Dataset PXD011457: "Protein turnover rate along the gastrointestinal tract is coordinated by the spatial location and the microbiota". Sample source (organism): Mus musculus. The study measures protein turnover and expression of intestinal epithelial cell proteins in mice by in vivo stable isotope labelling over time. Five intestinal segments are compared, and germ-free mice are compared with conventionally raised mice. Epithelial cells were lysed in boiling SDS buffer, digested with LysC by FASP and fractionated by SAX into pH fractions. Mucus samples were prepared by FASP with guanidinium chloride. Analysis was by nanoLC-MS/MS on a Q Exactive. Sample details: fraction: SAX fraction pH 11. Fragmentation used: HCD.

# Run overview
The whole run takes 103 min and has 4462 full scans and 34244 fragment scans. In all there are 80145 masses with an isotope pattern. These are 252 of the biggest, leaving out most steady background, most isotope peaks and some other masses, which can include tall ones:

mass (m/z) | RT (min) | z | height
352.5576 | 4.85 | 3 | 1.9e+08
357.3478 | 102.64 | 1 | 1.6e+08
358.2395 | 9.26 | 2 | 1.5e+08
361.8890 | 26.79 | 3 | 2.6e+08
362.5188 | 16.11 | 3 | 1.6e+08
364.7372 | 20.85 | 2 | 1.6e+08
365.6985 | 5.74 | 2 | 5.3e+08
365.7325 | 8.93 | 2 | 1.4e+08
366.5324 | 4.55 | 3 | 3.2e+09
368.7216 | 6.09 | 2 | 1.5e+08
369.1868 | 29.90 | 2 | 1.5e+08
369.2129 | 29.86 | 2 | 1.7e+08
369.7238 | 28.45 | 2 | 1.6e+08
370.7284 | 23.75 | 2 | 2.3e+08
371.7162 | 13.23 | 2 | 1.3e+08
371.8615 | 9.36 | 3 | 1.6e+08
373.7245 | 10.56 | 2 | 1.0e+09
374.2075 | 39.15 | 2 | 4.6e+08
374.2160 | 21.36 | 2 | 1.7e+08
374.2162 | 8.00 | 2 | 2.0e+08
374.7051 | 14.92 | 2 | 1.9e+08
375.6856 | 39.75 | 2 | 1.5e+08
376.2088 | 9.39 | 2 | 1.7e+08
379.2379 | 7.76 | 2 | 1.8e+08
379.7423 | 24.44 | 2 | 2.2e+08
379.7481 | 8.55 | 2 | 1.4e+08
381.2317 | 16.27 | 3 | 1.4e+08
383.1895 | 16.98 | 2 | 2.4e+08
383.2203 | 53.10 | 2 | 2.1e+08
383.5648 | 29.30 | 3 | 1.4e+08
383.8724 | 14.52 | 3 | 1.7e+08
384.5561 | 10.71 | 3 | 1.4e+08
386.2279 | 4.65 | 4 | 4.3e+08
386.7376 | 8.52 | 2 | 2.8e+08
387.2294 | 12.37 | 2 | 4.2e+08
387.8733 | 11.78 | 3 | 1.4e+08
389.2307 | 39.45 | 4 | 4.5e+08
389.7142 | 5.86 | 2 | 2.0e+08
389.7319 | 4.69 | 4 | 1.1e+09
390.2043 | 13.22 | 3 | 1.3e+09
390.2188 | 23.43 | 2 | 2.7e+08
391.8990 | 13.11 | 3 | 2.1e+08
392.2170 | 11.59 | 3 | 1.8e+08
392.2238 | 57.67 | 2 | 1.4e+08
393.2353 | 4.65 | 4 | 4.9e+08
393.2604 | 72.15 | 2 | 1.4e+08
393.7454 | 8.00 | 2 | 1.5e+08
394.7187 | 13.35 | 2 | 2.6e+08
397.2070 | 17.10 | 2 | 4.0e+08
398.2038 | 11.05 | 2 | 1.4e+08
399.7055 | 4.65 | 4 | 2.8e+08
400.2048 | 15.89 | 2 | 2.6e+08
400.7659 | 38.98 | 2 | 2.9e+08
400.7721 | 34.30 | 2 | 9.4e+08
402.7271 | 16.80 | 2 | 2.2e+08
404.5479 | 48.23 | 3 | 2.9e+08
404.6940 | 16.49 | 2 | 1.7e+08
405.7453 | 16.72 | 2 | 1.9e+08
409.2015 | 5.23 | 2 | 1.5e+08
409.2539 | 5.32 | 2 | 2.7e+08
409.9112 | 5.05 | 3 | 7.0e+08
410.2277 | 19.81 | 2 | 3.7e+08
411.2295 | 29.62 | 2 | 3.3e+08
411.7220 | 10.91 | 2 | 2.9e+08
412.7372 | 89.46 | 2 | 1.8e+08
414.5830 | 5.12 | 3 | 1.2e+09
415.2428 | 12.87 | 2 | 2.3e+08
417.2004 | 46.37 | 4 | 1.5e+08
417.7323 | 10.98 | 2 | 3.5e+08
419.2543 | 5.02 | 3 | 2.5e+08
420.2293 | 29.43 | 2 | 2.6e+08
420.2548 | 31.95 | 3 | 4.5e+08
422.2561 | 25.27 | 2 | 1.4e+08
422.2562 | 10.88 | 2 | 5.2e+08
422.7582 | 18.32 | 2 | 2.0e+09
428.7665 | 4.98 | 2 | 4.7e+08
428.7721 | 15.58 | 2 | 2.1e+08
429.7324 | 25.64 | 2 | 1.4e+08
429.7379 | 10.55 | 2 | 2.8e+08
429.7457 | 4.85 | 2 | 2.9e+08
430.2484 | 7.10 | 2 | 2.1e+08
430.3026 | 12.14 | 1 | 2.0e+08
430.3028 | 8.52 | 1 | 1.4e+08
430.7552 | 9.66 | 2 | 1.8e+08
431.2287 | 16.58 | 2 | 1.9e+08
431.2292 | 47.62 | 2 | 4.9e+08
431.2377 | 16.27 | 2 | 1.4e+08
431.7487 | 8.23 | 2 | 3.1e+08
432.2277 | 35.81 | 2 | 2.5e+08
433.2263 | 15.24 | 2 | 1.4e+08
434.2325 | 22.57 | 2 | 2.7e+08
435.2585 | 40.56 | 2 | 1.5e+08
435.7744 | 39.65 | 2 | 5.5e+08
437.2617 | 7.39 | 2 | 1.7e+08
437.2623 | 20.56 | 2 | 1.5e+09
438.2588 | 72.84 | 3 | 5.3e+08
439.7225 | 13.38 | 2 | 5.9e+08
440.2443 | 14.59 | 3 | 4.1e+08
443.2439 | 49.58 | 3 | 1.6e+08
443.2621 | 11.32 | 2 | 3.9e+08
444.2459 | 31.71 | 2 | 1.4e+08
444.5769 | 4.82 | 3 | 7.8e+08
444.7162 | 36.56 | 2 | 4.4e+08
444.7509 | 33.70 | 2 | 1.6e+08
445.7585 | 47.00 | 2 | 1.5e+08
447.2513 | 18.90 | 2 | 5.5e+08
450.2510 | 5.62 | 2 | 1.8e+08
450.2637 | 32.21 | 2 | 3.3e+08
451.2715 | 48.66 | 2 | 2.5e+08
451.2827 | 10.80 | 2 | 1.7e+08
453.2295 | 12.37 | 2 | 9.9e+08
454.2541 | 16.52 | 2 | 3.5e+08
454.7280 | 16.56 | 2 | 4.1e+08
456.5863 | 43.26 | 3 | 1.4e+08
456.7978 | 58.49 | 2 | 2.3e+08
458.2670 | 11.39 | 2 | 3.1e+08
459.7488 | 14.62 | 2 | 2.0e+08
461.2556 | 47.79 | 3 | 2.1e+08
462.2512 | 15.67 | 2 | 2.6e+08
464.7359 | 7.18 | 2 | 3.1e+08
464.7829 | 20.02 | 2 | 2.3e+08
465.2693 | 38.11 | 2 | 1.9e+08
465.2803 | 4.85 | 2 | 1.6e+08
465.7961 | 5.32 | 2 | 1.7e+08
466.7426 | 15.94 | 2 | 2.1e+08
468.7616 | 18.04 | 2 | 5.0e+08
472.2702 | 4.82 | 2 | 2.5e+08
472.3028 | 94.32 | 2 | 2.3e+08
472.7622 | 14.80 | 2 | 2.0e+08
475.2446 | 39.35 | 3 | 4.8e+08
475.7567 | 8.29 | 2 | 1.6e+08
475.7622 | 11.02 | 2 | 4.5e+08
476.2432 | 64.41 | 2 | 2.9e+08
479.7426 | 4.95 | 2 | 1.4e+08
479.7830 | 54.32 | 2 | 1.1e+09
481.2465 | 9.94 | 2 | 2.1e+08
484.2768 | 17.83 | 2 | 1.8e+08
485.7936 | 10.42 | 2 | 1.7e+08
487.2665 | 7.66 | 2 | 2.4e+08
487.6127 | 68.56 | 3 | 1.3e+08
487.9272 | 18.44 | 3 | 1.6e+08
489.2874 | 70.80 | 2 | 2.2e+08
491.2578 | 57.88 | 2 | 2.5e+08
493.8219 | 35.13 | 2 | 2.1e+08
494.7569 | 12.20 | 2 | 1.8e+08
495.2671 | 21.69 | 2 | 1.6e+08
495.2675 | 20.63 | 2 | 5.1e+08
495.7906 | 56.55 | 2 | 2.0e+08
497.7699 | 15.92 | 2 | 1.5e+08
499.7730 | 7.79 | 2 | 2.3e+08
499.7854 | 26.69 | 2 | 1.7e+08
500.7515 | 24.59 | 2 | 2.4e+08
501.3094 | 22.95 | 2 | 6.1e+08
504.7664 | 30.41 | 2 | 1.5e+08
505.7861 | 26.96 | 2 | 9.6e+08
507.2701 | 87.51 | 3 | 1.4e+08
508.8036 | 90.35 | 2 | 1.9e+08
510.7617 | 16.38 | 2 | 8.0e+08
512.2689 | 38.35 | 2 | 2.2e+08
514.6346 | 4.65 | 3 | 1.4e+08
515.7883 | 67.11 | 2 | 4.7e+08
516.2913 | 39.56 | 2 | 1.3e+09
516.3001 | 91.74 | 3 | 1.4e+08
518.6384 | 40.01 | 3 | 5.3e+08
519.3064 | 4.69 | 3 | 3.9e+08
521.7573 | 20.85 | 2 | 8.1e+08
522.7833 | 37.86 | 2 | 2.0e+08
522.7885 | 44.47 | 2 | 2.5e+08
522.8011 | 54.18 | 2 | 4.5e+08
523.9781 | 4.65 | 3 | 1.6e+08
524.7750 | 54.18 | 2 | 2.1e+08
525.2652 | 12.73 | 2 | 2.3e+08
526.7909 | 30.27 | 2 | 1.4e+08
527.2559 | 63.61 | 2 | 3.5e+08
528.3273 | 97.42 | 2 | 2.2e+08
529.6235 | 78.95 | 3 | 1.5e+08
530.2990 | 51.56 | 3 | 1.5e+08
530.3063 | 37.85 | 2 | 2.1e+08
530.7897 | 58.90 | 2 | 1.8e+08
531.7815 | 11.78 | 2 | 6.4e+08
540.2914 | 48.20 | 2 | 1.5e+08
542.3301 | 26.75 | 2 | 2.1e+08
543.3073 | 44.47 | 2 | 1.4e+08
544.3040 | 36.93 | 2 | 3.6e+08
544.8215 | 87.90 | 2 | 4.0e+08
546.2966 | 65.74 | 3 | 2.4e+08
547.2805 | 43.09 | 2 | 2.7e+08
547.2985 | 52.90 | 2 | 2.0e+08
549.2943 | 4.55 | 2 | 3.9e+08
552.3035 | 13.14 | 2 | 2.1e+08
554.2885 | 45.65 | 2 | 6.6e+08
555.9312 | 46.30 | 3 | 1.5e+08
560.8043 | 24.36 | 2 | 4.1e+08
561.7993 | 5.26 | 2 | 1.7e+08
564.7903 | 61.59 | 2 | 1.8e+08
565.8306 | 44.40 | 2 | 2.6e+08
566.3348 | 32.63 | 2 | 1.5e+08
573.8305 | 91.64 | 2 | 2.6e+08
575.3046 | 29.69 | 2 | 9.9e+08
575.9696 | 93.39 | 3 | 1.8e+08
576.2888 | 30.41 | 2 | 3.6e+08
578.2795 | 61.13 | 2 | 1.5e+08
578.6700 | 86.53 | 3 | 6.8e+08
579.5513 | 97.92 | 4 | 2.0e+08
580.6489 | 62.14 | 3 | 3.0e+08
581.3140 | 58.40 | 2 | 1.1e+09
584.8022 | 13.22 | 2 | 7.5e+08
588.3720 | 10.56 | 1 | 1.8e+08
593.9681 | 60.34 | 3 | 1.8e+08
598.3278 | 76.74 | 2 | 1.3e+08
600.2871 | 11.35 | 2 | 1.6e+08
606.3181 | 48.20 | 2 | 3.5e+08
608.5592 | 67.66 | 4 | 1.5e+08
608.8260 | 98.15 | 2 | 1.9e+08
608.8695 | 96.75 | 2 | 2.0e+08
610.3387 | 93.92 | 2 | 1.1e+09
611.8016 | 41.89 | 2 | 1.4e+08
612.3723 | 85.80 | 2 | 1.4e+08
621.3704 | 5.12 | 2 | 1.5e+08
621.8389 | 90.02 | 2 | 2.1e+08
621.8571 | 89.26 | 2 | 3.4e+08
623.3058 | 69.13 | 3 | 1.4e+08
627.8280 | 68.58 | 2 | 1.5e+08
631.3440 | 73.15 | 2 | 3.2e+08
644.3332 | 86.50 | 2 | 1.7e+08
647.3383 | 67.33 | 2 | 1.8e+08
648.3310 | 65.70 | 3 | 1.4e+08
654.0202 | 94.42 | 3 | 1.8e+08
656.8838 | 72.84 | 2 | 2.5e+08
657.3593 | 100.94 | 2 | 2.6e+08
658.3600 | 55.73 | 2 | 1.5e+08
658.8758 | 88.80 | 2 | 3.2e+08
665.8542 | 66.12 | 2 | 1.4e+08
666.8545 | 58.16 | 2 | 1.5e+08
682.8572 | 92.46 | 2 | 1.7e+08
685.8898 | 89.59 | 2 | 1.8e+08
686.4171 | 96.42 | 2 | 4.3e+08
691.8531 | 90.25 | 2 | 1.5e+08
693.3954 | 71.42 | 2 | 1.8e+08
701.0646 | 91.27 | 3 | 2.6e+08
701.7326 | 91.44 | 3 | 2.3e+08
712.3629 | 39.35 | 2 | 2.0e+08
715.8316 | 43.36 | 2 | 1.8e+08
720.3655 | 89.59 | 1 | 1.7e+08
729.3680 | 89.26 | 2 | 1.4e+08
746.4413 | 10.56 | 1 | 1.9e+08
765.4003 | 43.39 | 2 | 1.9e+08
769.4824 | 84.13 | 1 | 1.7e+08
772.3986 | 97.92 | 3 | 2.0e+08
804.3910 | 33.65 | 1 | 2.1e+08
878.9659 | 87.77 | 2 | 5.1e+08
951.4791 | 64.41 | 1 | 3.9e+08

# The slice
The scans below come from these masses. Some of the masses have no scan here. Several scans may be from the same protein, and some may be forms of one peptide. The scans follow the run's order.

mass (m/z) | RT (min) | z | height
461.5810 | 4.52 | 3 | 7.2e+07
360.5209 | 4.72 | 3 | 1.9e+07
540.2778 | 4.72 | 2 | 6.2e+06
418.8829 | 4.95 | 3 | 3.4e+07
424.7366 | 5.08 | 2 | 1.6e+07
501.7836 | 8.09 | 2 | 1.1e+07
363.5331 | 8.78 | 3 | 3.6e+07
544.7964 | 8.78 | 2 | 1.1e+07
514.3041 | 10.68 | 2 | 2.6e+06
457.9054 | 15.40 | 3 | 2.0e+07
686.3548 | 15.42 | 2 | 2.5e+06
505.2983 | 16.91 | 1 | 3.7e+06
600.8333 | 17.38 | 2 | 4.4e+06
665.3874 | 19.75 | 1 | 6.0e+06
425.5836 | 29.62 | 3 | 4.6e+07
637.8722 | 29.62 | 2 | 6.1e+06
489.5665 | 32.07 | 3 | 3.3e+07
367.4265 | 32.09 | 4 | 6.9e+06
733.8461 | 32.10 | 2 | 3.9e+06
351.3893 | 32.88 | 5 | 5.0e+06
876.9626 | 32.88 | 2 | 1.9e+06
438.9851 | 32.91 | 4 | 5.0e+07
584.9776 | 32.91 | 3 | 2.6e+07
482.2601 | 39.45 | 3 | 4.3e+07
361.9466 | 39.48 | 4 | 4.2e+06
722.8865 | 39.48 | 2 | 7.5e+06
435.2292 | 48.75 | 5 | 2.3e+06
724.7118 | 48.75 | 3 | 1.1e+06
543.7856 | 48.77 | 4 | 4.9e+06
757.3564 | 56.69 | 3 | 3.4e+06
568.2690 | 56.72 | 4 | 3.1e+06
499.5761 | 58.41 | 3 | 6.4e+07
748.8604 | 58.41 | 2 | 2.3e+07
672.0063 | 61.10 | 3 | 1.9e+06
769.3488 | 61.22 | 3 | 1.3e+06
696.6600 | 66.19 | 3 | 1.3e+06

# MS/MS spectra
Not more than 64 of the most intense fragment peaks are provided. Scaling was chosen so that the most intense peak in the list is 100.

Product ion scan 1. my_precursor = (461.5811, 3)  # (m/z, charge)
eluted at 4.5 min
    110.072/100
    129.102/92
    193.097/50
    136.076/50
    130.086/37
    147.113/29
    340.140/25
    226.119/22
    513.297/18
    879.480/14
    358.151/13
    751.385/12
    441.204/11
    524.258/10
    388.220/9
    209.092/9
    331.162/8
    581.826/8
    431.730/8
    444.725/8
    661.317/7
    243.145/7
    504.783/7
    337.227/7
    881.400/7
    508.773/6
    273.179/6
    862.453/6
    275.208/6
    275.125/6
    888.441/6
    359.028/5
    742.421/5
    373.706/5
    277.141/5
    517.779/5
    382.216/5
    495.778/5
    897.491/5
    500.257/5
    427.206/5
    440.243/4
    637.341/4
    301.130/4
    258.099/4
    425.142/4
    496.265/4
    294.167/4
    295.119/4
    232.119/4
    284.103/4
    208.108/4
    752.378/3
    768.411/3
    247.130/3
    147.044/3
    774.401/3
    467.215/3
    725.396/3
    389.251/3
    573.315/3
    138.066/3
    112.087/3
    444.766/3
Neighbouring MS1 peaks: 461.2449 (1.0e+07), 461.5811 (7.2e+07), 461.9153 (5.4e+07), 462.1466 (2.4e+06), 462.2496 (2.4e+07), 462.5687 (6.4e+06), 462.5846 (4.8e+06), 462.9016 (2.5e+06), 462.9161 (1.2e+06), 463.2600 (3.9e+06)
Fragment ions: y1 at 147.113, y2 at 275.208, y3 at 389.251, y7(2+) at 444.766, y8(2+) at 513.297, y9(2+) at 581.826, y9(3+) at 388.220, b3 at 358.151, b7 at 881.400, b7(2+) at 441.204, y1-18 at 129.102, y1-17 at 130.086, y8-17(2+) at 504.783, y9-17(2+) at 573.315, b3-18 at 340.140, a2 at 193.097, internal NK at 243.145, internal HH-28 at 247.130, internal HH at 275.125, internal HR at 294.167, internal YH at 301.130, internal HRTE at 524.258, imm(H) at 110.072, imm(R-17) at 112.087, imm(Y) at 136.076
Best candidate: GYHHRTEINKK - high, 85%; or GYHHRTELNKK - very low, 15%
Mass alone cannot separate the I and L versions.
From: Large ribosomal subunit protein uL3 (Rpl3, P27659) (or a close relative)

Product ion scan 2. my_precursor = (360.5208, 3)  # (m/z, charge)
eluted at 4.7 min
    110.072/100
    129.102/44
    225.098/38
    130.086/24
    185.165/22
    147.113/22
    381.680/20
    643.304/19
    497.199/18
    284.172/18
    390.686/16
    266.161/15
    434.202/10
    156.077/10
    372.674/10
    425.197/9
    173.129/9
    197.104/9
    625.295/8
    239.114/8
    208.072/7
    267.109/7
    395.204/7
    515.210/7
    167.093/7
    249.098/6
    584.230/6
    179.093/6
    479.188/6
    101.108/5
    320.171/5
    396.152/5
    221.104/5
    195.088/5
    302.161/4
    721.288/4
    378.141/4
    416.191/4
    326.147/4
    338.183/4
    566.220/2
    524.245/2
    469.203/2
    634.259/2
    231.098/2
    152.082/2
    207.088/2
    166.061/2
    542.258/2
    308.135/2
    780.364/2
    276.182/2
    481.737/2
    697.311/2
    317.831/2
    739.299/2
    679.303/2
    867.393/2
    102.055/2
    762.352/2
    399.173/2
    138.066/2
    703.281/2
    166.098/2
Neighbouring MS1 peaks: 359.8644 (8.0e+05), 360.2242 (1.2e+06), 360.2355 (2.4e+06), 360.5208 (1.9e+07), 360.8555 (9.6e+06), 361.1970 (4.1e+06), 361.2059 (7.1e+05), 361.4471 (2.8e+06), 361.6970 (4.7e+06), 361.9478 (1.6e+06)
Fragment ions: y1 at 147.113, y2 at 284.172, y4 at 542.258, y5 at 643.304, y6 at 780.364, y6(2+) at 390.686, y7 at 867.393, y7(2+) at 434.202, y1-18 at 129.102, y1-17 at 130.086, y2-18 at 266.161, y3-18 at 395.204, y4-18 at 524.245, y5-18 at 625.295, y6-18 at 762.352, y6-18(2+) at 381.680, y7-18(2+) at 425.197, y8-18(2+) at 481.737, a2 at 185.165, internal SH-28 at 197.104, internal SH-18 at 207.088, internal HT-18 at 221.104, internal SH at 225.098, internal TE at 231.098, internal HT at 239.114, internal EH-18 at 249.098, internal EH at 267.109, internal SHT-18 at 308.135, internal LSH-18 at 320.171, internal SHT at 326.147, internal LSH at 338.183, internal EEH-18 at 378.141, internal EEH at 396.152, internal HTEE at 497.199, imm(K) at 101.108, imm(E) at 102.055, imm(H) at 110.072
Best candidate: VLSHTEEHK - very high, 99%
From: Very-long-chain (3R)-3-hydroxyacyl-CoA dehydratase 2 (Hacd2, Q9D3B1)

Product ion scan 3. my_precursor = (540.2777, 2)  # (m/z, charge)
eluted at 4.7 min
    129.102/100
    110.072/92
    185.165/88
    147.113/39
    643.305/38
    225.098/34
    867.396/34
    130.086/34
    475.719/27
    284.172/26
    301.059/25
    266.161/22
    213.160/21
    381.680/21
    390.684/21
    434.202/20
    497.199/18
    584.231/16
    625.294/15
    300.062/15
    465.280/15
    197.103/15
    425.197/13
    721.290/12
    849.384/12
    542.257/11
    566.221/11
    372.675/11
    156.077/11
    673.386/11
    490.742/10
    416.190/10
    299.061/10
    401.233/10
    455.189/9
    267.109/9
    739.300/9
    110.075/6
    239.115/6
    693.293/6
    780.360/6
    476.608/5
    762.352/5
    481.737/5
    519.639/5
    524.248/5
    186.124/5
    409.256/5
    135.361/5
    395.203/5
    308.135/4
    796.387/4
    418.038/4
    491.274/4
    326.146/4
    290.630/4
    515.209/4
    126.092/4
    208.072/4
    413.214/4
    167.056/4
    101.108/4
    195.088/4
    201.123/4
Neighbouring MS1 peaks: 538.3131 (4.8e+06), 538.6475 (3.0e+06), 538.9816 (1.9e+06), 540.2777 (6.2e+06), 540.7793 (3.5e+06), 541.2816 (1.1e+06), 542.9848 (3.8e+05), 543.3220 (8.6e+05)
The same neutral mass as scan 2, in a different charge state and at about the same time. Shared peaks include that scan's y1, y2, y4, y5, y6, y6(2+), y7 and y7(2+).
Fragment ions: y1 at 147.113, y2 at 284.172, y3 at 413.214, y4 at 542.257, y5 at 643.305, y6 at 780.360, y6(2+) at 390.684, y7 at 867.396, y7(2+) at 434.202, y8(2+) at 490.742, b2 at 213.160, b7 at 796.387, y1-18 at 129.102, y1-17 at 130.086, y2-18 at 266.161, y3-18 at 395.203, y4-18 at 524.248, y5-18 at 625.294, y6-18 at 762.352, y6-18(2+) at 381.680, y7-18 at 849.384, y7-18(2+) at 425.197, y8-18(2+) at 481.737, a2 at 185.165, internal SH-28 at 197.103, internal LS at 201.123, internal SH at 225.098, internal HT at 239.115, internal EH at 267.109, internal SHT-18 at 308.135, internal SHT at 326.146, internal SHTE at 455.189, internal HTEE at 497.199, imm(K) at 101.108, imm(H) at 110.072
Best candidate: VLSHTEEHK - very high, 99%
From: Very-long-chain (3R)-3-hydroxyacyl-CoA dehydratase 2 (Hacd2, Q9D3B1)

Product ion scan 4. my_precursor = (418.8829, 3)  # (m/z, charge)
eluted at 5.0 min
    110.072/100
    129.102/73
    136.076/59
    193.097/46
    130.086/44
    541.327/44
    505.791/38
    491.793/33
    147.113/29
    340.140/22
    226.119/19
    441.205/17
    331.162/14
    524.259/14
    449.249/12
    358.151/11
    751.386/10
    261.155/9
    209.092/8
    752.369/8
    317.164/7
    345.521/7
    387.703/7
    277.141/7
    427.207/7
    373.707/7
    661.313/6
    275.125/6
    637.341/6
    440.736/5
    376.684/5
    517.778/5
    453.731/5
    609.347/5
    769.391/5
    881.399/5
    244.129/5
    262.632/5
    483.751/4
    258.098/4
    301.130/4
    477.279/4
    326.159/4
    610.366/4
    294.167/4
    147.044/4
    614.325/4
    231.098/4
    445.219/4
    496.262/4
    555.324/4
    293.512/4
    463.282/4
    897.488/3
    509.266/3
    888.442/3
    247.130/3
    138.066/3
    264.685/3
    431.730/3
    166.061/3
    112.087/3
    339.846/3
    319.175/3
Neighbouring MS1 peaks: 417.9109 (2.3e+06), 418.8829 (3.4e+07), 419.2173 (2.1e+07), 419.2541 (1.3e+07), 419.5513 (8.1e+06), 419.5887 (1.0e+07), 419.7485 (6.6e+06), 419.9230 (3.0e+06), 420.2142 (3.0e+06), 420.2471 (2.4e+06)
Against scan 1, this peptide measures about 128.09 Da lighter. Recurring here: scan 1's b3, b7, b7(2+) and y1. Moved by the same mass, divided by the ion's charge: that scan's y3 to 261.155 (y2 here), y8(2+) to 449.249 (y7(2+) here), y9(2+) to 517.778 (y8(2+) here), y9(3+) to 345.521 (y8(3+) here).
Fragment ions: y1 at 147.113, y2 at 261.155, y7 at 897.488, y7(2+) at 449.249, y8(2+) at 517.778, y8(3+) at 345.521, b3 at 358.151, b5(2+) at 326.159, b6(2+) at 376.684, b7 at 881.399, b7(2+) at 441.205, y1-18 at 129.102, y1-17 at 130.086, y2-17 at 244.129, y7-17(2+) at 440.736, y8-17(2+) at 509.266, b3-18 at 340.140, a2 at 193.097, internal TE at 231.098, internal HH-28 at 247.130, internal HH at 275.125, internal HR at 294.167, internal YH at 301.130, internal HRTE at 524.259, imm(H) at 110.072, imm(R-17) at 112.087, imm(Y) at 136.076
Best candidate: GYHHRTEINK - high, 85%; or GYHHRTELNK - very low, 15%
Mass alone cannot separate the I and L versions.
From: Large ribosomal subunit protein uL3 (Rpl3, P27659) (or a close relative)

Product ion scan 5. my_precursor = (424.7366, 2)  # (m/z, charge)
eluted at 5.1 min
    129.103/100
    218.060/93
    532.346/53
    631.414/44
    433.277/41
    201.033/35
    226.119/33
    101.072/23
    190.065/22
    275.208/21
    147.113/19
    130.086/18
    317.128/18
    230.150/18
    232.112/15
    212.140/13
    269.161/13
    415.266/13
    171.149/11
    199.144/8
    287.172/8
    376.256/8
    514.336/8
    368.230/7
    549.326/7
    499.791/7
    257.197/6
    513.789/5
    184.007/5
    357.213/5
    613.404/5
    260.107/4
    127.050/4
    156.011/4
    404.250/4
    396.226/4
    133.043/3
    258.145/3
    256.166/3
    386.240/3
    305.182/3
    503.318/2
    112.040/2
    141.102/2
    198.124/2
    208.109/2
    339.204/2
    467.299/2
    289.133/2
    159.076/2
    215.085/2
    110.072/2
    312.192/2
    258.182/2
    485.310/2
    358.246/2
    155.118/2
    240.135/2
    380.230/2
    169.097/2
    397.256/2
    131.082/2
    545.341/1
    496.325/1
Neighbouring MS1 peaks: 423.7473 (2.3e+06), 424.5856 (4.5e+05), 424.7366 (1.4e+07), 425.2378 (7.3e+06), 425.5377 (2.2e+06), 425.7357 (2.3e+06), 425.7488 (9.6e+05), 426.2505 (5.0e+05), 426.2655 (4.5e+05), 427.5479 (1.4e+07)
Fragment ions: y1 at 147.113, y2 at 275.208, y3 at 376.256, y4 at 433.277, y5 at 532.346, y6 at 631.414, y7(2+) at 396.226, b2 at 218.060, b3 at 317.128, y1-18 at 129.103, y1-17 at 130.086, y2-18 at 257.197, y2-17 at 258.182, y3-18 at 358.246, y4-18 at 415.266, y5-18 at 514.336, y6-18 at 613.404, a2 at 190.065, a3 at 289.133, internal GT-28 at 131.082, internal GT at 159.076, internal VV-28 at 171.149, internal VV at 199.144, internal TK-18 at 212.140, internal TK at 230.150, internal C[Carbamidomethyl]V-28 at 232.112, internal VGT-18 at 240.135, internal VVG at 256.166, internal VGT at 258.145, internal C[Carbamidomethyl]V at 260.107, internal GTK-18 at 269.161, internal GTK at 287.172, internal VVGT at 357.213, internal VGTK at 386.240, imm(C(cam)) at 133.043
Best candidate: GC[Carbamidomethyl]VVGTKK - very high, 99%
From: Large ribosomal subunit protein uL3 (Rpl3, P27659)

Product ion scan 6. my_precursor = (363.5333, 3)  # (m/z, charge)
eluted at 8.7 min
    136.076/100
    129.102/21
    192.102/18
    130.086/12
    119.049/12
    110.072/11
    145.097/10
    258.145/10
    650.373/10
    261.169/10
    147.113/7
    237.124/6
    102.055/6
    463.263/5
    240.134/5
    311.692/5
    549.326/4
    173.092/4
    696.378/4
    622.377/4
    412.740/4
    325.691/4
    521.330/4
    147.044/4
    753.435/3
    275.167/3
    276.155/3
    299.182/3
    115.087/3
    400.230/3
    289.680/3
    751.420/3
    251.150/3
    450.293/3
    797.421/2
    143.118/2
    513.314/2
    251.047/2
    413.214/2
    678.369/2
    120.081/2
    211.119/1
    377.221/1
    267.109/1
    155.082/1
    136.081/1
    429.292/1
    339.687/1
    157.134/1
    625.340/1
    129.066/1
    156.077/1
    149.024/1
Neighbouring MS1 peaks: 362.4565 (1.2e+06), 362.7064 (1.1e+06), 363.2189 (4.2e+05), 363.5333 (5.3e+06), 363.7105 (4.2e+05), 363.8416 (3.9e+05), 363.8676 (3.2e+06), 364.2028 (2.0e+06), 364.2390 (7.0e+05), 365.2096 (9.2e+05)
Fragment ions: y1 at 147.113, y2 at 276.155, y3 at 413.214, y6 at 753.435, y6(2+) at 377.221, y7(2+) at 412.740, y8(2+) at 463.263, y1-18 at 129.102, y1-17 at 130.086, y2-18 at 258.145, a2 at 237.124, internal TA-28 at 145.097, internal TA-18 at 155.082, internal TA at 173.092, internal LH at 251.150, internal HE at 267.109, internal AAR at 299.182, internal TAAR at 400.230, imm(E) at 102.055, imm(H) at 110.072, imm(Y) at 136.076
Best candidate: YTAARLHEK - very high, 99%
From: Ras GTPase-activating-like protein IQGAP1 (Iqgap1, Q9JKF1)

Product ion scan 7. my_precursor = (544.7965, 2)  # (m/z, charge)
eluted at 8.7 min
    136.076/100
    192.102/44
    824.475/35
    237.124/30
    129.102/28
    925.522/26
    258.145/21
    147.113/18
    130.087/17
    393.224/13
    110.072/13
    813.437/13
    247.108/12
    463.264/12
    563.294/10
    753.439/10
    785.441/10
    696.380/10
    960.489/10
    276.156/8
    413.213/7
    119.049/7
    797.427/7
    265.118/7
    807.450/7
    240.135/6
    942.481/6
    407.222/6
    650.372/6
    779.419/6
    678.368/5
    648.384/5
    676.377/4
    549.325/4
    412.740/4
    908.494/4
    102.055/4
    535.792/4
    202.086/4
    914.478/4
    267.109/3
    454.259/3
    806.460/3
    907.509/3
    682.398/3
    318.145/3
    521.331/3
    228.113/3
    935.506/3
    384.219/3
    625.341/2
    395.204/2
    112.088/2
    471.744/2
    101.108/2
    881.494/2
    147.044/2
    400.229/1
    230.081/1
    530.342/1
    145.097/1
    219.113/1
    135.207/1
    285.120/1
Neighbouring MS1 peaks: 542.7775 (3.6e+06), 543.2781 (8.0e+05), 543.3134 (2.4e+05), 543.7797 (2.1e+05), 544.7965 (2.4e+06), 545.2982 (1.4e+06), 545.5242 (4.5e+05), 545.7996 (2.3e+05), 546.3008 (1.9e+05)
Same neutral mass as scan 6, at another charge and at about the same time. Recurring here: scan 6's y1, y2, y3, y6, y7(2+) and y8(2+).
Fragment ions: y1 at 147.113, y2 at 276.156, y3 at 413.213, y5 at 682.398, y6 at 753.439, y7 at 824.475, y7(2+) at 412.740, y8 at 925.522, y8(2+) at 463.264, b2 at 265.118, b5 at 563.294, b6 at 676.377, b7 at 813.437, b7(2+) at 407.222, b8 at 942.481, b8(2+) at 471.744, y1-18 at 129.102, y1-17 at 130.087, y2-18 at 258.145, y3-18 at 395.204, y7-18 at 806.460, y7-17 at 807.450, y8-18 at 907.509, y8-17 at 908.494, y8-18(2+) at 454.259, b2-18 at 247.108, b3-18 at 318.145, a2 at 237.124, a6 at 648.384, a7 at 785.441, precursor-18(2+) at 535.792, internal HE at 267.109, internal TAAR at 400.229, imm(K) at 101.108, imm(E) at 102.055, imm(H) at 110.072, imm(R-17) at 112.088, imm(Y) at 136.076
Best candidate: YTAARLHEK - very high, 99%
From: Ras GTPase-activating-like protein IQGAP1 (Iqgap1, Q9JKF1)

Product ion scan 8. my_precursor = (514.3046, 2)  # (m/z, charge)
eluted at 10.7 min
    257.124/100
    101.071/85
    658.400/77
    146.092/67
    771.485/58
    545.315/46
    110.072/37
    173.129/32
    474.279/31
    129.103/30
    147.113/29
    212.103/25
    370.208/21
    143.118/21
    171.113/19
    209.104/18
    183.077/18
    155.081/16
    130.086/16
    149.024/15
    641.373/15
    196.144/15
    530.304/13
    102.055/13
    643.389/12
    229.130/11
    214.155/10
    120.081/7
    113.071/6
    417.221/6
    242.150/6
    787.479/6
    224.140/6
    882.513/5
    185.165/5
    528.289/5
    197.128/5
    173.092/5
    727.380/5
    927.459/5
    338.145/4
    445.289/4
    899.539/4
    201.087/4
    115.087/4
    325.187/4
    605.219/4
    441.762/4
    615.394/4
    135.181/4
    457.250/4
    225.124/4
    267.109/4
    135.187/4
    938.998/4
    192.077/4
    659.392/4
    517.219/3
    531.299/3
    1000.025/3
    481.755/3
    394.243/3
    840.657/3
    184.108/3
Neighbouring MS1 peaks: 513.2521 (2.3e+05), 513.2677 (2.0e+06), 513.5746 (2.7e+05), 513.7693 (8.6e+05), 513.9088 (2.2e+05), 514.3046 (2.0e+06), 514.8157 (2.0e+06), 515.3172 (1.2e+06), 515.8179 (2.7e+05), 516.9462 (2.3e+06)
Fragment ions: y1 at 147.113, y5 at 474.279, y6 at 545.315, y7 at 658.400, y8 at 771.485, y9 at 899.539, b2 at 257.124, b3 at 370.208, y1-18 at 129.103, y1-17 at 130.086, y5-17 at 457.250, y6-17 at 528.289, y7-17 at 641.373, y9-17 at 882.513, y9-17(2+) at 441.762, a1 at 101.071, a2 at 229.130, internal QI-28 at 214.155, internal QI at 242.150
Best candidate: [Carbamidomethyl]-AQILAGGRGK - high, 90%
From: Succinate--CoA ligase [GDP-forming] subunit beta, mitochondrial (Suclg2, Q9Z2I8)

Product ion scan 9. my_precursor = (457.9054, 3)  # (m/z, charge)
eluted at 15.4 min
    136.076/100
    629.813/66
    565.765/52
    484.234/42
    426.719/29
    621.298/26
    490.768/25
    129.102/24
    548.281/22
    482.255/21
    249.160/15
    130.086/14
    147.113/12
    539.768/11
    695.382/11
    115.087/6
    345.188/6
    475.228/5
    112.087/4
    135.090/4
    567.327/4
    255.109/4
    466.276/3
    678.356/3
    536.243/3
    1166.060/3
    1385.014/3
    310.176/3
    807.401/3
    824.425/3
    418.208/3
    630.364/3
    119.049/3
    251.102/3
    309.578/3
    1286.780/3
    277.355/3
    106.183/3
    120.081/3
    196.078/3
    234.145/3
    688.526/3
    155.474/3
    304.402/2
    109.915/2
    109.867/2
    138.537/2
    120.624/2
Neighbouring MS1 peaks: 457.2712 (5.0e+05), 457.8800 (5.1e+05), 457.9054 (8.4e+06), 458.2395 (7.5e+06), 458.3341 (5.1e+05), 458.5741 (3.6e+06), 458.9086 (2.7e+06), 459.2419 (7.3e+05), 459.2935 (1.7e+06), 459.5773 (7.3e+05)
Fragment ions: y1 at 147.113, y2 at 310.176, y3 at 466.276, y4 at 567.327, y5 at 695.382, y6 at 824.425, y7(2+) at 490.768, y9(2+) at 629.813, b4 at 548.281, y1-18 at 129.102, y1-17 at 130.086, y5-17 at 678.356, y6-17 at 807.401, y7-17(2+) at 482.255, y8-17(2+) at 539.768, y9-17(2+) at 621.298, a2 at 249.160, imm(R-17) at 112.087, imm(Y) at 136.076
Best candidate: IYDREQTRYK - very high, 99%
From: Ras GTPase-activating-like protein IQGAP1 (Iqgap1, Q9JKF1)

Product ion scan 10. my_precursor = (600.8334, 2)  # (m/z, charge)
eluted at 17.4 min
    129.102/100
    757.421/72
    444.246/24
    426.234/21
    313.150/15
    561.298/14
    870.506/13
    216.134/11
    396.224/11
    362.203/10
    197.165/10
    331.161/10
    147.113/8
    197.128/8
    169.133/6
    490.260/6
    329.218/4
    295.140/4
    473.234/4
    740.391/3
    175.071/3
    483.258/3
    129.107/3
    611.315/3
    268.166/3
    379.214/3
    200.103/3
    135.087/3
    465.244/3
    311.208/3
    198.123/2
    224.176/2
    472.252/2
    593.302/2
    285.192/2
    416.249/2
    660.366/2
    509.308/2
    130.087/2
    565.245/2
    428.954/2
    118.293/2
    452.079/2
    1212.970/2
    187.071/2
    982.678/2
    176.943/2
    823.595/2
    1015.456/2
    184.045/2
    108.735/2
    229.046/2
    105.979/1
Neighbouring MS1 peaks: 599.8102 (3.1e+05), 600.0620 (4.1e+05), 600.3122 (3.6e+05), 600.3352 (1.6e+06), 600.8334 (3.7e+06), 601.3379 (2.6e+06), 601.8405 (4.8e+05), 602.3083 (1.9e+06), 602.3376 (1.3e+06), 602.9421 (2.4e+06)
Fragment ions: y1 at 147.113, y3 at 362.203, y4 at 490.260, y5 at 561.298, y6 at 660.366, y7 at 757.421, y7(2+) at 379.214, y8 at 870.506, b3 at 331.161, b4 at 444.246, y1-18 at 129.102, y1-17 at 130.087, y4-18 at 472.252, y4-17 at 473.234, y7-17 at 740.391, b3-18 at 313.150, b4-18 at 426.234, a2 at 175.071, a4 at 416.249, internal PV-28 at 169.133, internal PV at 197.128, internal SK-18 at 198.123, internal AQ at 200.103, internal SK at 216.134, internal PVA at 268.166, internal SKL-18 at 311.208, internal SKL at 329.218, internal PVAQ at 396.224, internal PVAQS at 483.258, internal PVAQSQ at 611.315
Best candidate: DSKLPVAQSQK - very high, 99%
From: MICOS complex subunit Mic60 (Immt, Q8CAQ8)

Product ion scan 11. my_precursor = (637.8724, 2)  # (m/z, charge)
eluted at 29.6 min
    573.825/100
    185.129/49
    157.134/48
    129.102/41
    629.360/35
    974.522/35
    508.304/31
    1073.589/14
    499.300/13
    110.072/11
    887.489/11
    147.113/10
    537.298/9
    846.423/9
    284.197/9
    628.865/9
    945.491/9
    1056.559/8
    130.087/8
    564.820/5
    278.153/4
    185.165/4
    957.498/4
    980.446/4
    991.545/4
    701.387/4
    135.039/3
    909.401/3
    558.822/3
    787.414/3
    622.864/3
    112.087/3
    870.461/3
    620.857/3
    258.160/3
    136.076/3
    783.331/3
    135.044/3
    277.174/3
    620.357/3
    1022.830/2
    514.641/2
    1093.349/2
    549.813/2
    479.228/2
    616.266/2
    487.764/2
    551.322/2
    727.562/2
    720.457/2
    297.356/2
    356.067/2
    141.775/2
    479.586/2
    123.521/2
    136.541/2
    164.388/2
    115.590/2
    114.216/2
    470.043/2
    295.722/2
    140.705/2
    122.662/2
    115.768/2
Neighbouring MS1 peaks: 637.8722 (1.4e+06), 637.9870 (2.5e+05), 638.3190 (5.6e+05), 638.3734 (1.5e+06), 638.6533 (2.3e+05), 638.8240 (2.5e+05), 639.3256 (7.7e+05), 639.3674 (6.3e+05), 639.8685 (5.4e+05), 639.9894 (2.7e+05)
Fragment ions: y1 at 147.113, y2 at 278.153, y8 at 991.545, b2 at 185.129, b3 at 284.197, b9(2+) at 499.300, b10(2+) at 564.820, y1-18 at 129.102, y1-17 at 130.087, y5-17 at 701.387, y7-17 at 887.489, y8-17 at 974.522, y8-17(2+) at 487.764, y9-17 at 1073.589, y9-17(2+) at 537.298, a2 at 157.134, precursor-18(2+) at 628.865, precursor-17(2+) at 629.360, imm(R-17) at 112.087
Best candidate: ALVSSVRQRMK - high, 90%
From: Albumin (Alb, P07724)

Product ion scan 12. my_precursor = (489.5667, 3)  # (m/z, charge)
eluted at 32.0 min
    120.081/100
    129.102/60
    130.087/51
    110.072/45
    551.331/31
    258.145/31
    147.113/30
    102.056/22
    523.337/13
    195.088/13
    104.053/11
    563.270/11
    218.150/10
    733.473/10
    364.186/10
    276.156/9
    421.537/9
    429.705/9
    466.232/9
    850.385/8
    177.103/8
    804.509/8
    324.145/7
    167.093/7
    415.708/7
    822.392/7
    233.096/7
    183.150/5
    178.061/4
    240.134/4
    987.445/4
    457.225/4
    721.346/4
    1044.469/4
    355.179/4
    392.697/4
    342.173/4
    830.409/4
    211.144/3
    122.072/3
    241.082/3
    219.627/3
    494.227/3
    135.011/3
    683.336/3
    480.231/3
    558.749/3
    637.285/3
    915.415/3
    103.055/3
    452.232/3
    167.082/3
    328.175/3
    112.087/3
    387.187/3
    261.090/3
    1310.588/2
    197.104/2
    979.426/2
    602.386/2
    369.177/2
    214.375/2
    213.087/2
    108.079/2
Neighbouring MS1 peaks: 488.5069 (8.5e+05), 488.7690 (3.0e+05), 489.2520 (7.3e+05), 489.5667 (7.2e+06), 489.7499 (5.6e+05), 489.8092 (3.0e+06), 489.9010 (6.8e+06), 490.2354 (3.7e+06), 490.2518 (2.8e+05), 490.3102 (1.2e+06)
Fragment ions: y1 at 147.113, y2 at 276.156, y5 at 637.285, y9(2+) at 563.270, y10(3+) at 421.537, b7 at 830.409, b7(2+) at 415.708, b8(2+) at 466.232, y1-18 at 129.102, y1-17 at 130.087, y2-18 at 258.145, y3-18 at 387.187, b3-18 at 324.145, b8-18(2+) at 457.225, a2 at 177.103, internal GH-28 at 167.093, internal GH at 195.088, internal TM at 233.096, internal ME at 261.090, imm(E) at 102.056, imm(M) at 104.053, imm(H) at 110.072, imm(R-17) at 112.087, imm(F) at 120.081
Best candidate: FGHGRFQTMEEK - high, 90%
From: Large ribosomal subunit protein uL3 (Rpl3, P27659)

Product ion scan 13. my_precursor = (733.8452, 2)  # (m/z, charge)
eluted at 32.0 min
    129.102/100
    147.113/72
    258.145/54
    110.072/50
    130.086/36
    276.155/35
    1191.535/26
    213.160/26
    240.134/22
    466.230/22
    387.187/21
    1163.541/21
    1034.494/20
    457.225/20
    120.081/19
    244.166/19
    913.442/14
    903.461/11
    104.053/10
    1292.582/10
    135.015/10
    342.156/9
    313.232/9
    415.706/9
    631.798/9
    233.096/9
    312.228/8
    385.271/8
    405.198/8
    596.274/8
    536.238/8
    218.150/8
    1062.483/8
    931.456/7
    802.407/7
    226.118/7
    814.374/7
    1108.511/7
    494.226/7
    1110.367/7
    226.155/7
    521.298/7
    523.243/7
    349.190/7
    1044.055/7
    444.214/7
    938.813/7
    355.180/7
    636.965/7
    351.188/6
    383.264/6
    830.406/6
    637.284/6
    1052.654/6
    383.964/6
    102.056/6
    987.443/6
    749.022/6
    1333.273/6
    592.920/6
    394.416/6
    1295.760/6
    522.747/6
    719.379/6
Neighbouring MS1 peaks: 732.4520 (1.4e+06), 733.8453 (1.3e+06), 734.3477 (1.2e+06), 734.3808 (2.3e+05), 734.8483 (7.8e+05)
Same neutral mass as scan 12, at another charge and at about the same time. The peaks in common include scan 12's b7, b7(2+), b8(2+), y1, y2 and y5.
Fragment ions: y1 at 147.113, y2 at 276.155, y3 at 405.198, y4 at 536.238, y5 at 637.284, y10(2+) at 631.798, b3 at 342.156, b7 at 830.406, b7(2+) at 415.706, b8 at 931.456, b8(2+) at 466.230, b10 at 1191.535, b10(2+) at 596.274, y1-18 at 129.102, y1-17 at 130.086, y2-18 at 258.145, y3-18 at 387.187, y9-17 at 1108.511, b8-18 at 913.442, b8-18(2+) at 457.225, b9-18(2+) at 522.747, a7 at 802.407, a8 at 903.461, a10 at 1163.541, internal TM at 233.096, internal HGR at 351.188, imm(E) at 102.056, imm(M) at 104.053, imm(H) at 110.072, imm(F) at 120.081
Best candidate: FGHGRFQTMEEK - very high, 99%
From: Large ribosomal subunit protein uL3 (Rpl3, P27659)

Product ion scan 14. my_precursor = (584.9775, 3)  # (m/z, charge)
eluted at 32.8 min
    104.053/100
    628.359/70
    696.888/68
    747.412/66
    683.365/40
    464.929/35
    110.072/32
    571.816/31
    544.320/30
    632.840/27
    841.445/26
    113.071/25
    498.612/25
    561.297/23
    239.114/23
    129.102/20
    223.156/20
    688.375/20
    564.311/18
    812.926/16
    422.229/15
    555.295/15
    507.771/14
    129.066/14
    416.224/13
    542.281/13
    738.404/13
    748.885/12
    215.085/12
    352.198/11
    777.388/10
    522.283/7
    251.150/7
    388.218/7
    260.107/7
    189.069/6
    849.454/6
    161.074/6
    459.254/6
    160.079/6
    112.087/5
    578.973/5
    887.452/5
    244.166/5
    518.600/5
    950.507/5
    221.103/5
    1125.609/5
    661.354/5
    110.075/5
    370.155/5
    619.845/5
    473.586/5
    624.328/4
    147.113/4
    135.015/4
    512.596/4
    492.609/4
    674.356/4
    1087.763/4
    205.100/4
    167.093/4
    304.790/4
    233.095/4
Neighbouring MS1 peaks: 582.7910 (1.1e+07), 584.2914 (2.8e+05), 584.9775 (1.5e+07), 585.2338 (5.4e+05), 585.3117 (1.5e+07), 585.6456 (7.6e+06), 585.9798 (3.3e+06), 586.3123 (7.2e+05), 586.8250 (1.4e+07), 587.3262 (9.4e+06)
Fragment ions: y1 at 147.113, y4 at 388.218, y5 at 544.320, y8 at 887.452, y9(2+) at 522.283, y10(2+) at 571.816, y11(2+) at 628.359, y12(2+) at 696.888, y13(2+) at 747.412, y13(3+) at 498.612, y14(2+) at 812.926, y15(2+) at 841.445, y15(3+) at 561.297, b2 at 129.066, b3 at 260.107, y1-18 at 129.102, y10-17 at 1125.609, y11-17(2+) at 619.845, y12-17(2+) at 688.375, y13-18(2+) at 738.404, b12-18(2+) at 674.356, precursor-18(3+) at 578.973, internal GM-28 at 161.074, internal GM at 189.069, internal MT-28 at 205.100, internal MT-18 at 215.085, internal TH-18 at 221.103, internal HI-28 at 223.156, internal MT at 233.095, internal TH at 239.114, internal HI at 251.150, internal THI at 352.198, internal MTH at 370.155, imm(M) at 104.053, imm(H) at 110.072, imm(R-17) at 112.087
Best candidate: AGMTHIVREVDRPGSK - very high, 99%
From: Large ribosomal subunit protein uL3 (Rpl3, P27659)

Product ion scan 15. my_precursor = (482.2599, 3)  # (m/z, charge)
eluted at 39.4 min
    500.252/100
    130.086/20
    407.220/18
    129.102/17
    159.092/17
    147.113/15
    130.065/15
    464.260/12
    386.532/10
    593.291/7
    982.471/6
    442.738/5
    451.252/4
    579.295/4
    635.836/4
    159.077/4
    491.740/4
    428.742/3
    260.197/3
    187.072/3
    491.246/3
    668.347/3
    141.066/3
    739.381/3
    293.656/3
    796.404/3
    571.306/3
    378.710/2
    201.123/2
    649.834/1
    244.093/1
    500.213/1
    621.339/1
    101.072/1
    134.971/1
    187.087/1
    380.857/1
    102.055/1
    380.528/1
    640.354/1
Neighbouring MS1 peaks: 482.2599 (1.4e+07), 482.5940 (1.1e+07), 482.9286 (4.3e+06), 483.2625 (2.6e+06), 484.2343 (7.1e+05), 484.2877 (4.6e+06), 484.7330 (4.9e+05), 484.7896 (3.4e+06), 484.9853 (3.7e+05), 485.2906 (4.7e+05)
Fragment ions: y1 at 147.113, y2 at 260.197, b2 at 187.072, b5(2+) at 293.656, b7(2+) at 378.710, b8(2+) at 442.738, b9(2+) at 500.252, b10(2+) at 593.291, b11(2+) at 649.834, y1-18 at 129.102, y1-17 at 130.086, y10-17(2+) at 621.339, b6-17 at 668.347, b7-17 at 739.381, b9-17 at 982.471, b9-18(2+) at 491.246, b9-17(2+) at 491.740, a2 at 159.077, internal QD at 244.093, imm(Q) at 101.072, imm(E) at 102.055, imm(W) at 159.092
Best candidate: GESRRVAQDWLK - very high, 99%
From: MICOS complex subunit Mic60 (Immt, Q8CAQ8)

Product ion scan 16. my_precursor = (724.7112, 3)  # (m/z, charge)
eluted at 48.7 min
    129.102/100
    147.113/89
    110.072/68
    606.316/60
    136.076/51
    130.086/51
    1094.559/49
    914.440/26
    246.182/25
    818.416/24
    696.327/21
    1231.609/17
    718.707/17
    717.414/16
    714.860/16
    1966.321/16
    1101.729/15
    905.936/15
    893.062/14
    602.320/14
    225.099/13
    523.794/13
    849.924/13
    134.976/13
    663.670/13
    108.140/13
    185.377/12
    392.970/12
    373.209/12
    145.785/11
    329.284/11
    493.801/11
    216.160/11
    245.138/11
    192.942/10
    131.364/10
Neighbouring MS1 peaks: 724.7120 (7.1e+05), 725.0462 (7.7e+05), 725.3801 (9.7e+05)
Fragment ions: y1 at 147.113, y2 at 246.182, y6 at 717.414, b7 at 818.416, b9 at 1094.559, b10 at 1231.609, b14(2+) at 849.924, b15(2+) at 914.440, y1-18 at 129.102, y1-17 at 130.086, b15-17(2+) at 905.936, precursor-18(3+) at 718.707, internal HS at 225.099, imm(H) at 110.072, imm(Y) at 136.076
Best candidate: AYQDRLAYLHSHKDEVVK - high, 90%
From: Ras GTPase-activating-like protein IQGAP1 (Iqgap1, Q9JKF1)

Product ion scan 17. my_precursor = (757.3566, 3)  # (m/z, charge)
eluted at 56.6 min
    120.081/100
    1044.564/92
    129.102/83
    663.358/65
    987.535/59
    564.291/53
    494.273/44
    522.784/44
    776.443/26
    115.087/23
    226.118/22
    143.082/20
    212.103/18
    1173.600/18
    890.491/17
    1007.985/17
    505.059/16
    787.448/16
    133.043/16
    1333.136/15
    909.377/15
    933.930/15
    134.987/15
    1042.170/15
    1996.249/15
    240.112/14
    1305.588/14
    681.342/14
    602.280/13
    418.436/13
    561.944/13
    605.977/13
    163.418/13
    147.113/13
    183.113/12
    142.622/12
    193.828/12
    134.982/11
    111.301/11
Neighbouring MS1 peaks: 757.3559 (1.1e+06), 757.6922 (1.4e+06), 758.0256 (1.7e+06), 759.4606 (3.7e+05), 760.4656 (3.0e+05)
Fragment ions: y1 at 147.113, y4 at 564.291, y5 at 663.358, y6 at 776.443, y7 at 890.491, y8 at 987.535, y8(2+) at 494.273, y9 at 1044.564, y9(2+) at 522.784, y10 at 1173.600, y12(2+) at 681.342, b2 at 143.082, b6 at 602.280, b8 at 909.377, y1-18 at 129.102, y16-18(2+) at 933.930, a2 at 115.087, internal PN at 212.103, imm(F) at 120.081, imm(C(cam)) at 133.043
Best candidate: AADKDTC[Carbamidomethyl]FSTEGPNLVTRC[Carbamidomethyl]K - very high, 99%
From: Albumin (Alb, P07724)

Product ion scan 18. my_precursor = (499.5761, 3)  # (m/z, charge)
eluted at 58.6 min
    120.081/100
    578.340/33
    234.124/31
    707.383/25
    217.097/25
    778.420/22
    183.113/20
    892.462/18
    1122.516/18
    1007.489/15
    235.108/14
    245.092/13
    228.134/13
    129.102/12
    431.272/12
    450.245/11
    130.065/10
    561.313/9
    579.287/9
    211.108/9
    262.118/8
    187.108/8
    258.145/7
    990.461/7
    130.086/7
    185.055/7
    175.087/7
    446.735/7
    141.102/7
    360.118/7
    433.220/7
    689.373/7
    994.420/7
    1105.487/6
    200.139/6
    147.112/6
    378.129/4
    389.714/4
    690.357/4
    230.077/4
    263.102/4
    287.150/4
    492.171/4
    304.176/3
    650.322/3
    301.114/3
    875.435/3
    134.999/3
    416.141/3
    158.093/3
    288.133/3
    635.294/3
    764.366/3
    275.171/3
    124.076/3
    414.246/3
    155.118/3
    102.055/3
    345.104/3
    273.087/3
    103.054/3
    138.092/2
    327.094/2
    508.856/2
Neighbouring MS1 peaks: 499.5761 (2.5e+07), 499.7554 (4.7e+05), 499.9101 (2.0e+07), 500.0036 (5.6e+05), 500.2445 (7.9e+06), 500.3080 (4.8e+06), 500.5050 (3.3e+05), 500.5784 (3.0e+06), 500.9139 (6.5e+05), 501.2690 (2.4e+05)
Fragment ions: y1 at 147.112, y2 at 275.171, y3 at 431.272, y4 at 578.340, y5 at 707.383, y6 at 778.420, y6(2+) at 389.714, y7 at 892.462, y7(2+) at 446.735, y8 at 1007.489, y9 at 1122.516, y10(2+) at 635.294, b2 at 228.134, y1-18 at 129.102, y1-17 at 130.086, y2-17 at 258.145, y3-17 at 414.246, y4-17 at 561.313, y5-18 at 689.373, y5-17 at 690.357, y7-17 at 875.435, y8-17 at 990.461, y9-17 at 1105.487, b2-17 at 211.108, a2 at 200.139, internal DN at 230.077, internal NF-28 at 234.124, internal FD-28 at 235.108, internal NF at 262.118, internal FD at 263.102, internal DNA at 301.114, internal FR at 304.176, internal DDN at 345.104, internal FDD at 378.129, internal DDNA at 416.141, internal EFR at 433.220, internal NFDD at 492.171, imm(E) at 102.055, imm(F) at 120.081
Best candidate: INFDDNAEFRQK - very high, 99%
From: Succinate--CoA ligase [GDP-forming] subunit beta, mitochondrial (Suclg2, Q9Z2I8)

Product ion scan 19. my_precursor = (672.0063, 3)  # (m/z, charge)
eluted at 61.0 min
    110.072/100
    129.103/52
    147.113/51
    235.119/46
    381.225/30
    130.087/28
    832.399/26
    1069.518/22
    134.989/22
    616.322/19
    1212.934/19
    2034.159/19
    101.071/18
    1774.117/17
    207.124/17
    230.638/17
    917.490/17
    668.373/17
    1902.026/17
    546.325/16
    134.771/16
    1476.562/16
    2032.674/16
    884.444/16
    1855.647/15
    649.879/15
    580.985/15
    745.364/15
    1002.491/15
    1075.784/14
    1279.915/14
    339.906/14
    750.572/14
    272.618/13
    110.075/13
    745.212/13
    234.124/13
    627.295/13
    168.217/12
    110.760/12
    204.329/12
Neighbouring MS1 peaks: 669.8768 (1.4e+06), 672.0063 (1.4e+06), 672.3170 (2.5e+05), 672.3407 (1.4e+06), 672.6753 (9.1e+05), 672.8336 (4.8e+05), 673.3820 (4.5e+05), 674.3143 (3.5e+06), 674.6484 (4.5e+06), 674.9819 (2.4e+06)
Fragment ions: y1 at 147.113, y3 at 381.225, y6 at 668.373, y8 at 884.444, y10 at 1069.518, b5 at 616.322, b6 at 745.364, b7 at 832.399, b9 at 1002.491, y1-18 at 129.103, y1-17 at 130.087, imm(Q) at 101.071, imm(H) at 110.072
Best candidate: MRSIQESLGQSESLSPHK - very high, 99%
From: Small ribosomal subunit protein mS37 (Chchd1, Q9CQA6)

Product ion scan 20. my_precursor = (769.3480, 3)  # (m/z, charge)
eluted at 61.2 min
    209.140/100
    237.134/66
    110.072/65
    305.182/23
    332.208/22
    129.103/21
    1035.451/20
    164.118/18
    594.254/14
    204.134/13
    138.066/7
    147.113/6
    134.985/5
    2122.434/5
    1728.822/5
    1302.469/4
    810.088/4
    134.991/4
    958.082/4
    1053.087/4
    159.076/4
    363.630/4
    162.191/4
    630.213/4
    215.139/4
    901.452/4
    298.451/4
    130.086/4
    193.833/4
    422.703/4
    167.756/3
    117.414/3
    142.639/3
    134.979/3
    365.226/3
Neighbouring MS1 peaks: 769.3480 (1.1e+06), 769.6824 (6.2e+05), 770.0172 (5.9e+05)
Fragment ions: y1 at 147.113, y2 at 204.134, y3 at 305.182, y5 at 594.254, y18(2+) at 1035.451, b2 at 237.134, y1-18 at 129.103, y1-17 at 130.086, b3-18 at 332.208, a2 at 209.140, internal TG at 159.076, internal LT at 215.139, imm(H) at 110.072
Best candidate: HVLTGSADNSC[Carbamidomethyl]RLWDC[Carbamidomethyl]ETGK - high, 90%
From: Eukaryotic translation initiation factor 3 subunit I (Eif3i, Q9QZD9)

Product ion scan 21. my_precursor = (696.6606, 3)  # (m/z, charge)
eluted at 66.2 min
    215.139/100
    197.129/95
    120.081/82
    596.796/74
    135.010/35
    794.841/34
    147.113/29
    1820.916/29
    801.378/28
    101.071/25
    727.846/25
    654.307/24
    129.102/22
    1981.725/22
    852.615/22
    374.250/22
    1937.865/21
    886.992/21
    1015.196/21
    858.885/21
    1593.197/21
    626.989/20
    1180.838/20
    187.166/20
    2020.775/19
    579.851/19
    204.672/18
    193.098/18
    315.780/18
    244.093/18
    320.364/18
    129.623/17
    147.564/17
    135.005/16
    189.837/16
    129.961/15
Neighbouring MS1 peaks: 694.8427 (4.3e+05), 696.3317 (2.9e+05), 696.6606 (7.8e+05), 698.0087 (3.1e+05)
Fragment ions: y1 at 147.113, y3 at 374.250, y10(2+) at 596.796, y11(2+) at 654.307, y12(2+) at 727.846, y13(2+) at 801.378, y14(2+) at 858.885, y1-18 at 129.102, a2 at 215.139, imm(Q) at 101.071, imm(F) at 120.081
Best candidate: EIQDFFDC[Carbamidomethyl]SSRAQEARK picked at isotope +1 - high, 90%
From: Small ribosomal subunit protein mS37 (Chchd1, Q9CQA6)

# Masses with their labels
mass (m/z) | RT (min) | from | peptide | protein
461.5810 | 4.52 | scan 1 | GYHHRTEINKK | Rpl3 (or a close relative)
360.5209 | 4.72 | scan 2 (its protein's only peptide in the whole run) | VLSHTEEHK | Hacd2 (rests on one peptide)
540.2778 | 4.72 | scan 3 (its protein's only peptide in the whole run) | VLSHTEEHK | Hacd2 (rests on one peptide)
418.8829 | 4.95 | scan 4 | GYHHRTEINK | Rpl3 (or a close relative)
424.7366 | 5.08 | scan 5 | GC[Carbamidomethyl]VVGTKK | Rpl3
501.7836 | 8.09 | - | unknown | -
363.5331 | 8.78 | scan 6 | YTAARLHEK | Iqgap1
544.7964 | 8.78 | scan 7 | YTAARLHEK | Iqgap1
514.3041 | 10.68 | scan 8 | [Carbamidomethyl]-AQILAGGRGK | Suclg2
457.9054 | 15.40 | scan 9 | IYDREQTRYK | Iqgap1
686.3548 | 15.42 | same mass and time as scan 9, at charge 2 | IYDREQTRYK | Iqgap1
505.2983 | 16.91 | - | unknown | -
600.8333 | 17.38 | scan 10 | DSKLPVAQSQK | Immt
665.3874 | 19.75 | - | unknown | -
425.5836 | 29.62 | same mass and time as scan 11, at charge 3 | ALVSSVRQRMK | Alb
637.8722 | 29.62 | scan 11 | ALVSSVRQRMK | Alb
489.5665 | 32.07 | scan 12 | FGHGRFQTMEEK | Rpl3
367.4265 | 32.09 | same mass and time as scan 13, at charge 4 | FGHGRFQTMEEK | Rpl3
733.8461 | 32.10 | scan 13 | FGHGRFQTMEEK | Rpl3
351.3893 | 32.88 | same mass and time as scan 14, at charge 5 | AGMTHIVREVDRPGSK | Rpl3
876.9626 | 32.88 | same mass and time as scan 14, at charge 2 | AGMTHIVREVDRPGSK | Rpl3
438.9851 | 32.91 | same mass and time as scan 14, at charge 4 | AGMTHIVREVDRPGSK | Rpl3
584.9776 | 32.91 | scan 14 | AGMTHIVREVDRPGSK | Rpl3
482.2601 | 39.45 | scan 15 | GESRRVAQDWLK | Immt
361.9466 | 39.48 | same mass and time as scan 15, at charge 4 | GESRRVAQDWLK | Immt
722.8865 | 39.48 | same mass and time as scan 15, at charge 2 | GESRRVAQDWLK | Immt
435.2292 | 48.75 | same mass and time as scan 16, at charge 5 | AYQDRLAYLHSHKDEVVK | Iqgap1
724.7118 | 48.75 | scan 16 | AYQDRLAYLHSHKDEVVK | Iqgap1
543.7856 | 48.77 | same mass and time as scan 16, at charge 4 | AYQDRLAYLHSHKDEVVK | Iqgap1
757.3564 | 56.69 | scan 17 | AADKDTC[Carbamidomethyl]FSTEGPNLVTRC[Carbamidomethyl]K | Alb
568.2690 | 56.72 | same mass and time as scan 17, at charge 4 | AADKDTC[Carbamidomethyl]FSTEGPNLVTRC[Carbamidomethyl]K | Alb
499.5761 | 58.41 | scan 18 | INFDDNAEFRQK | Suclg2
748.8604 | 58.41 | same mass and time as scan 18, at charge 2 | INFDDNAEFRQK | Suclg2
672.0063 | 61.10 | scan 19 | MRSIQESLGQSESLSPHK | Chchd1
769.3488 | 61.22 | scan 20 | HVLTGSADNSC[Carbamidomethyl]RLWDC[Carbamidomethyl]ETGK | Eif3i
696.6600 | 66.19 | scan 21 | EIQDFFDC[Carbamidomethyl]SSRAQEARK picked at isotope +1 | Chchd1

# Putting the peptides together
- Scans 1, 4, 5, 12, 13 and 14: 5 peptides of Large ribosomal subunit protein uL3 (Rpl3, P27659). These scans cover residues 51-66, 273-283, 335-342 and 374-385 of its 403 residues. 2 of the peptides could also come from a close relative.
- Scans 6, 7, 9 and 16: 3 peptides of Ras GTPase-activating-like protein IQGAP1 (Iqgap1, Q9JKF1). These scans cover residues 95-104, 794-811 and 1563-1571 of its 1657 residues.
- Scans 8 and 18: 2 peptides of Succinate--CoA ligase [GDP-forming] subunit beta, mitochondrial (Suclg2, Q9Z2I8). These scans cover residues 85-94 and 261-272 of its 433 residues.
- Scans 10 and 15: 2 peptides of MICOS complex subunit Mic60 (Immt, Q8CAQ8). These scans cover residues 120-130 and 714-725 of its 757 residues.
- Scans 11 and 17: 2 peptides of Albumin (Alb, P07724). These scans cover residues 213-223 and 585-604 of its 608 residues.
- Scans 19 and 21: 2 peptides of Small ribosomal subunit protein mS37 (Chchd1, Q9CQA6). These scans cover residues 69-103 of its 118 residues.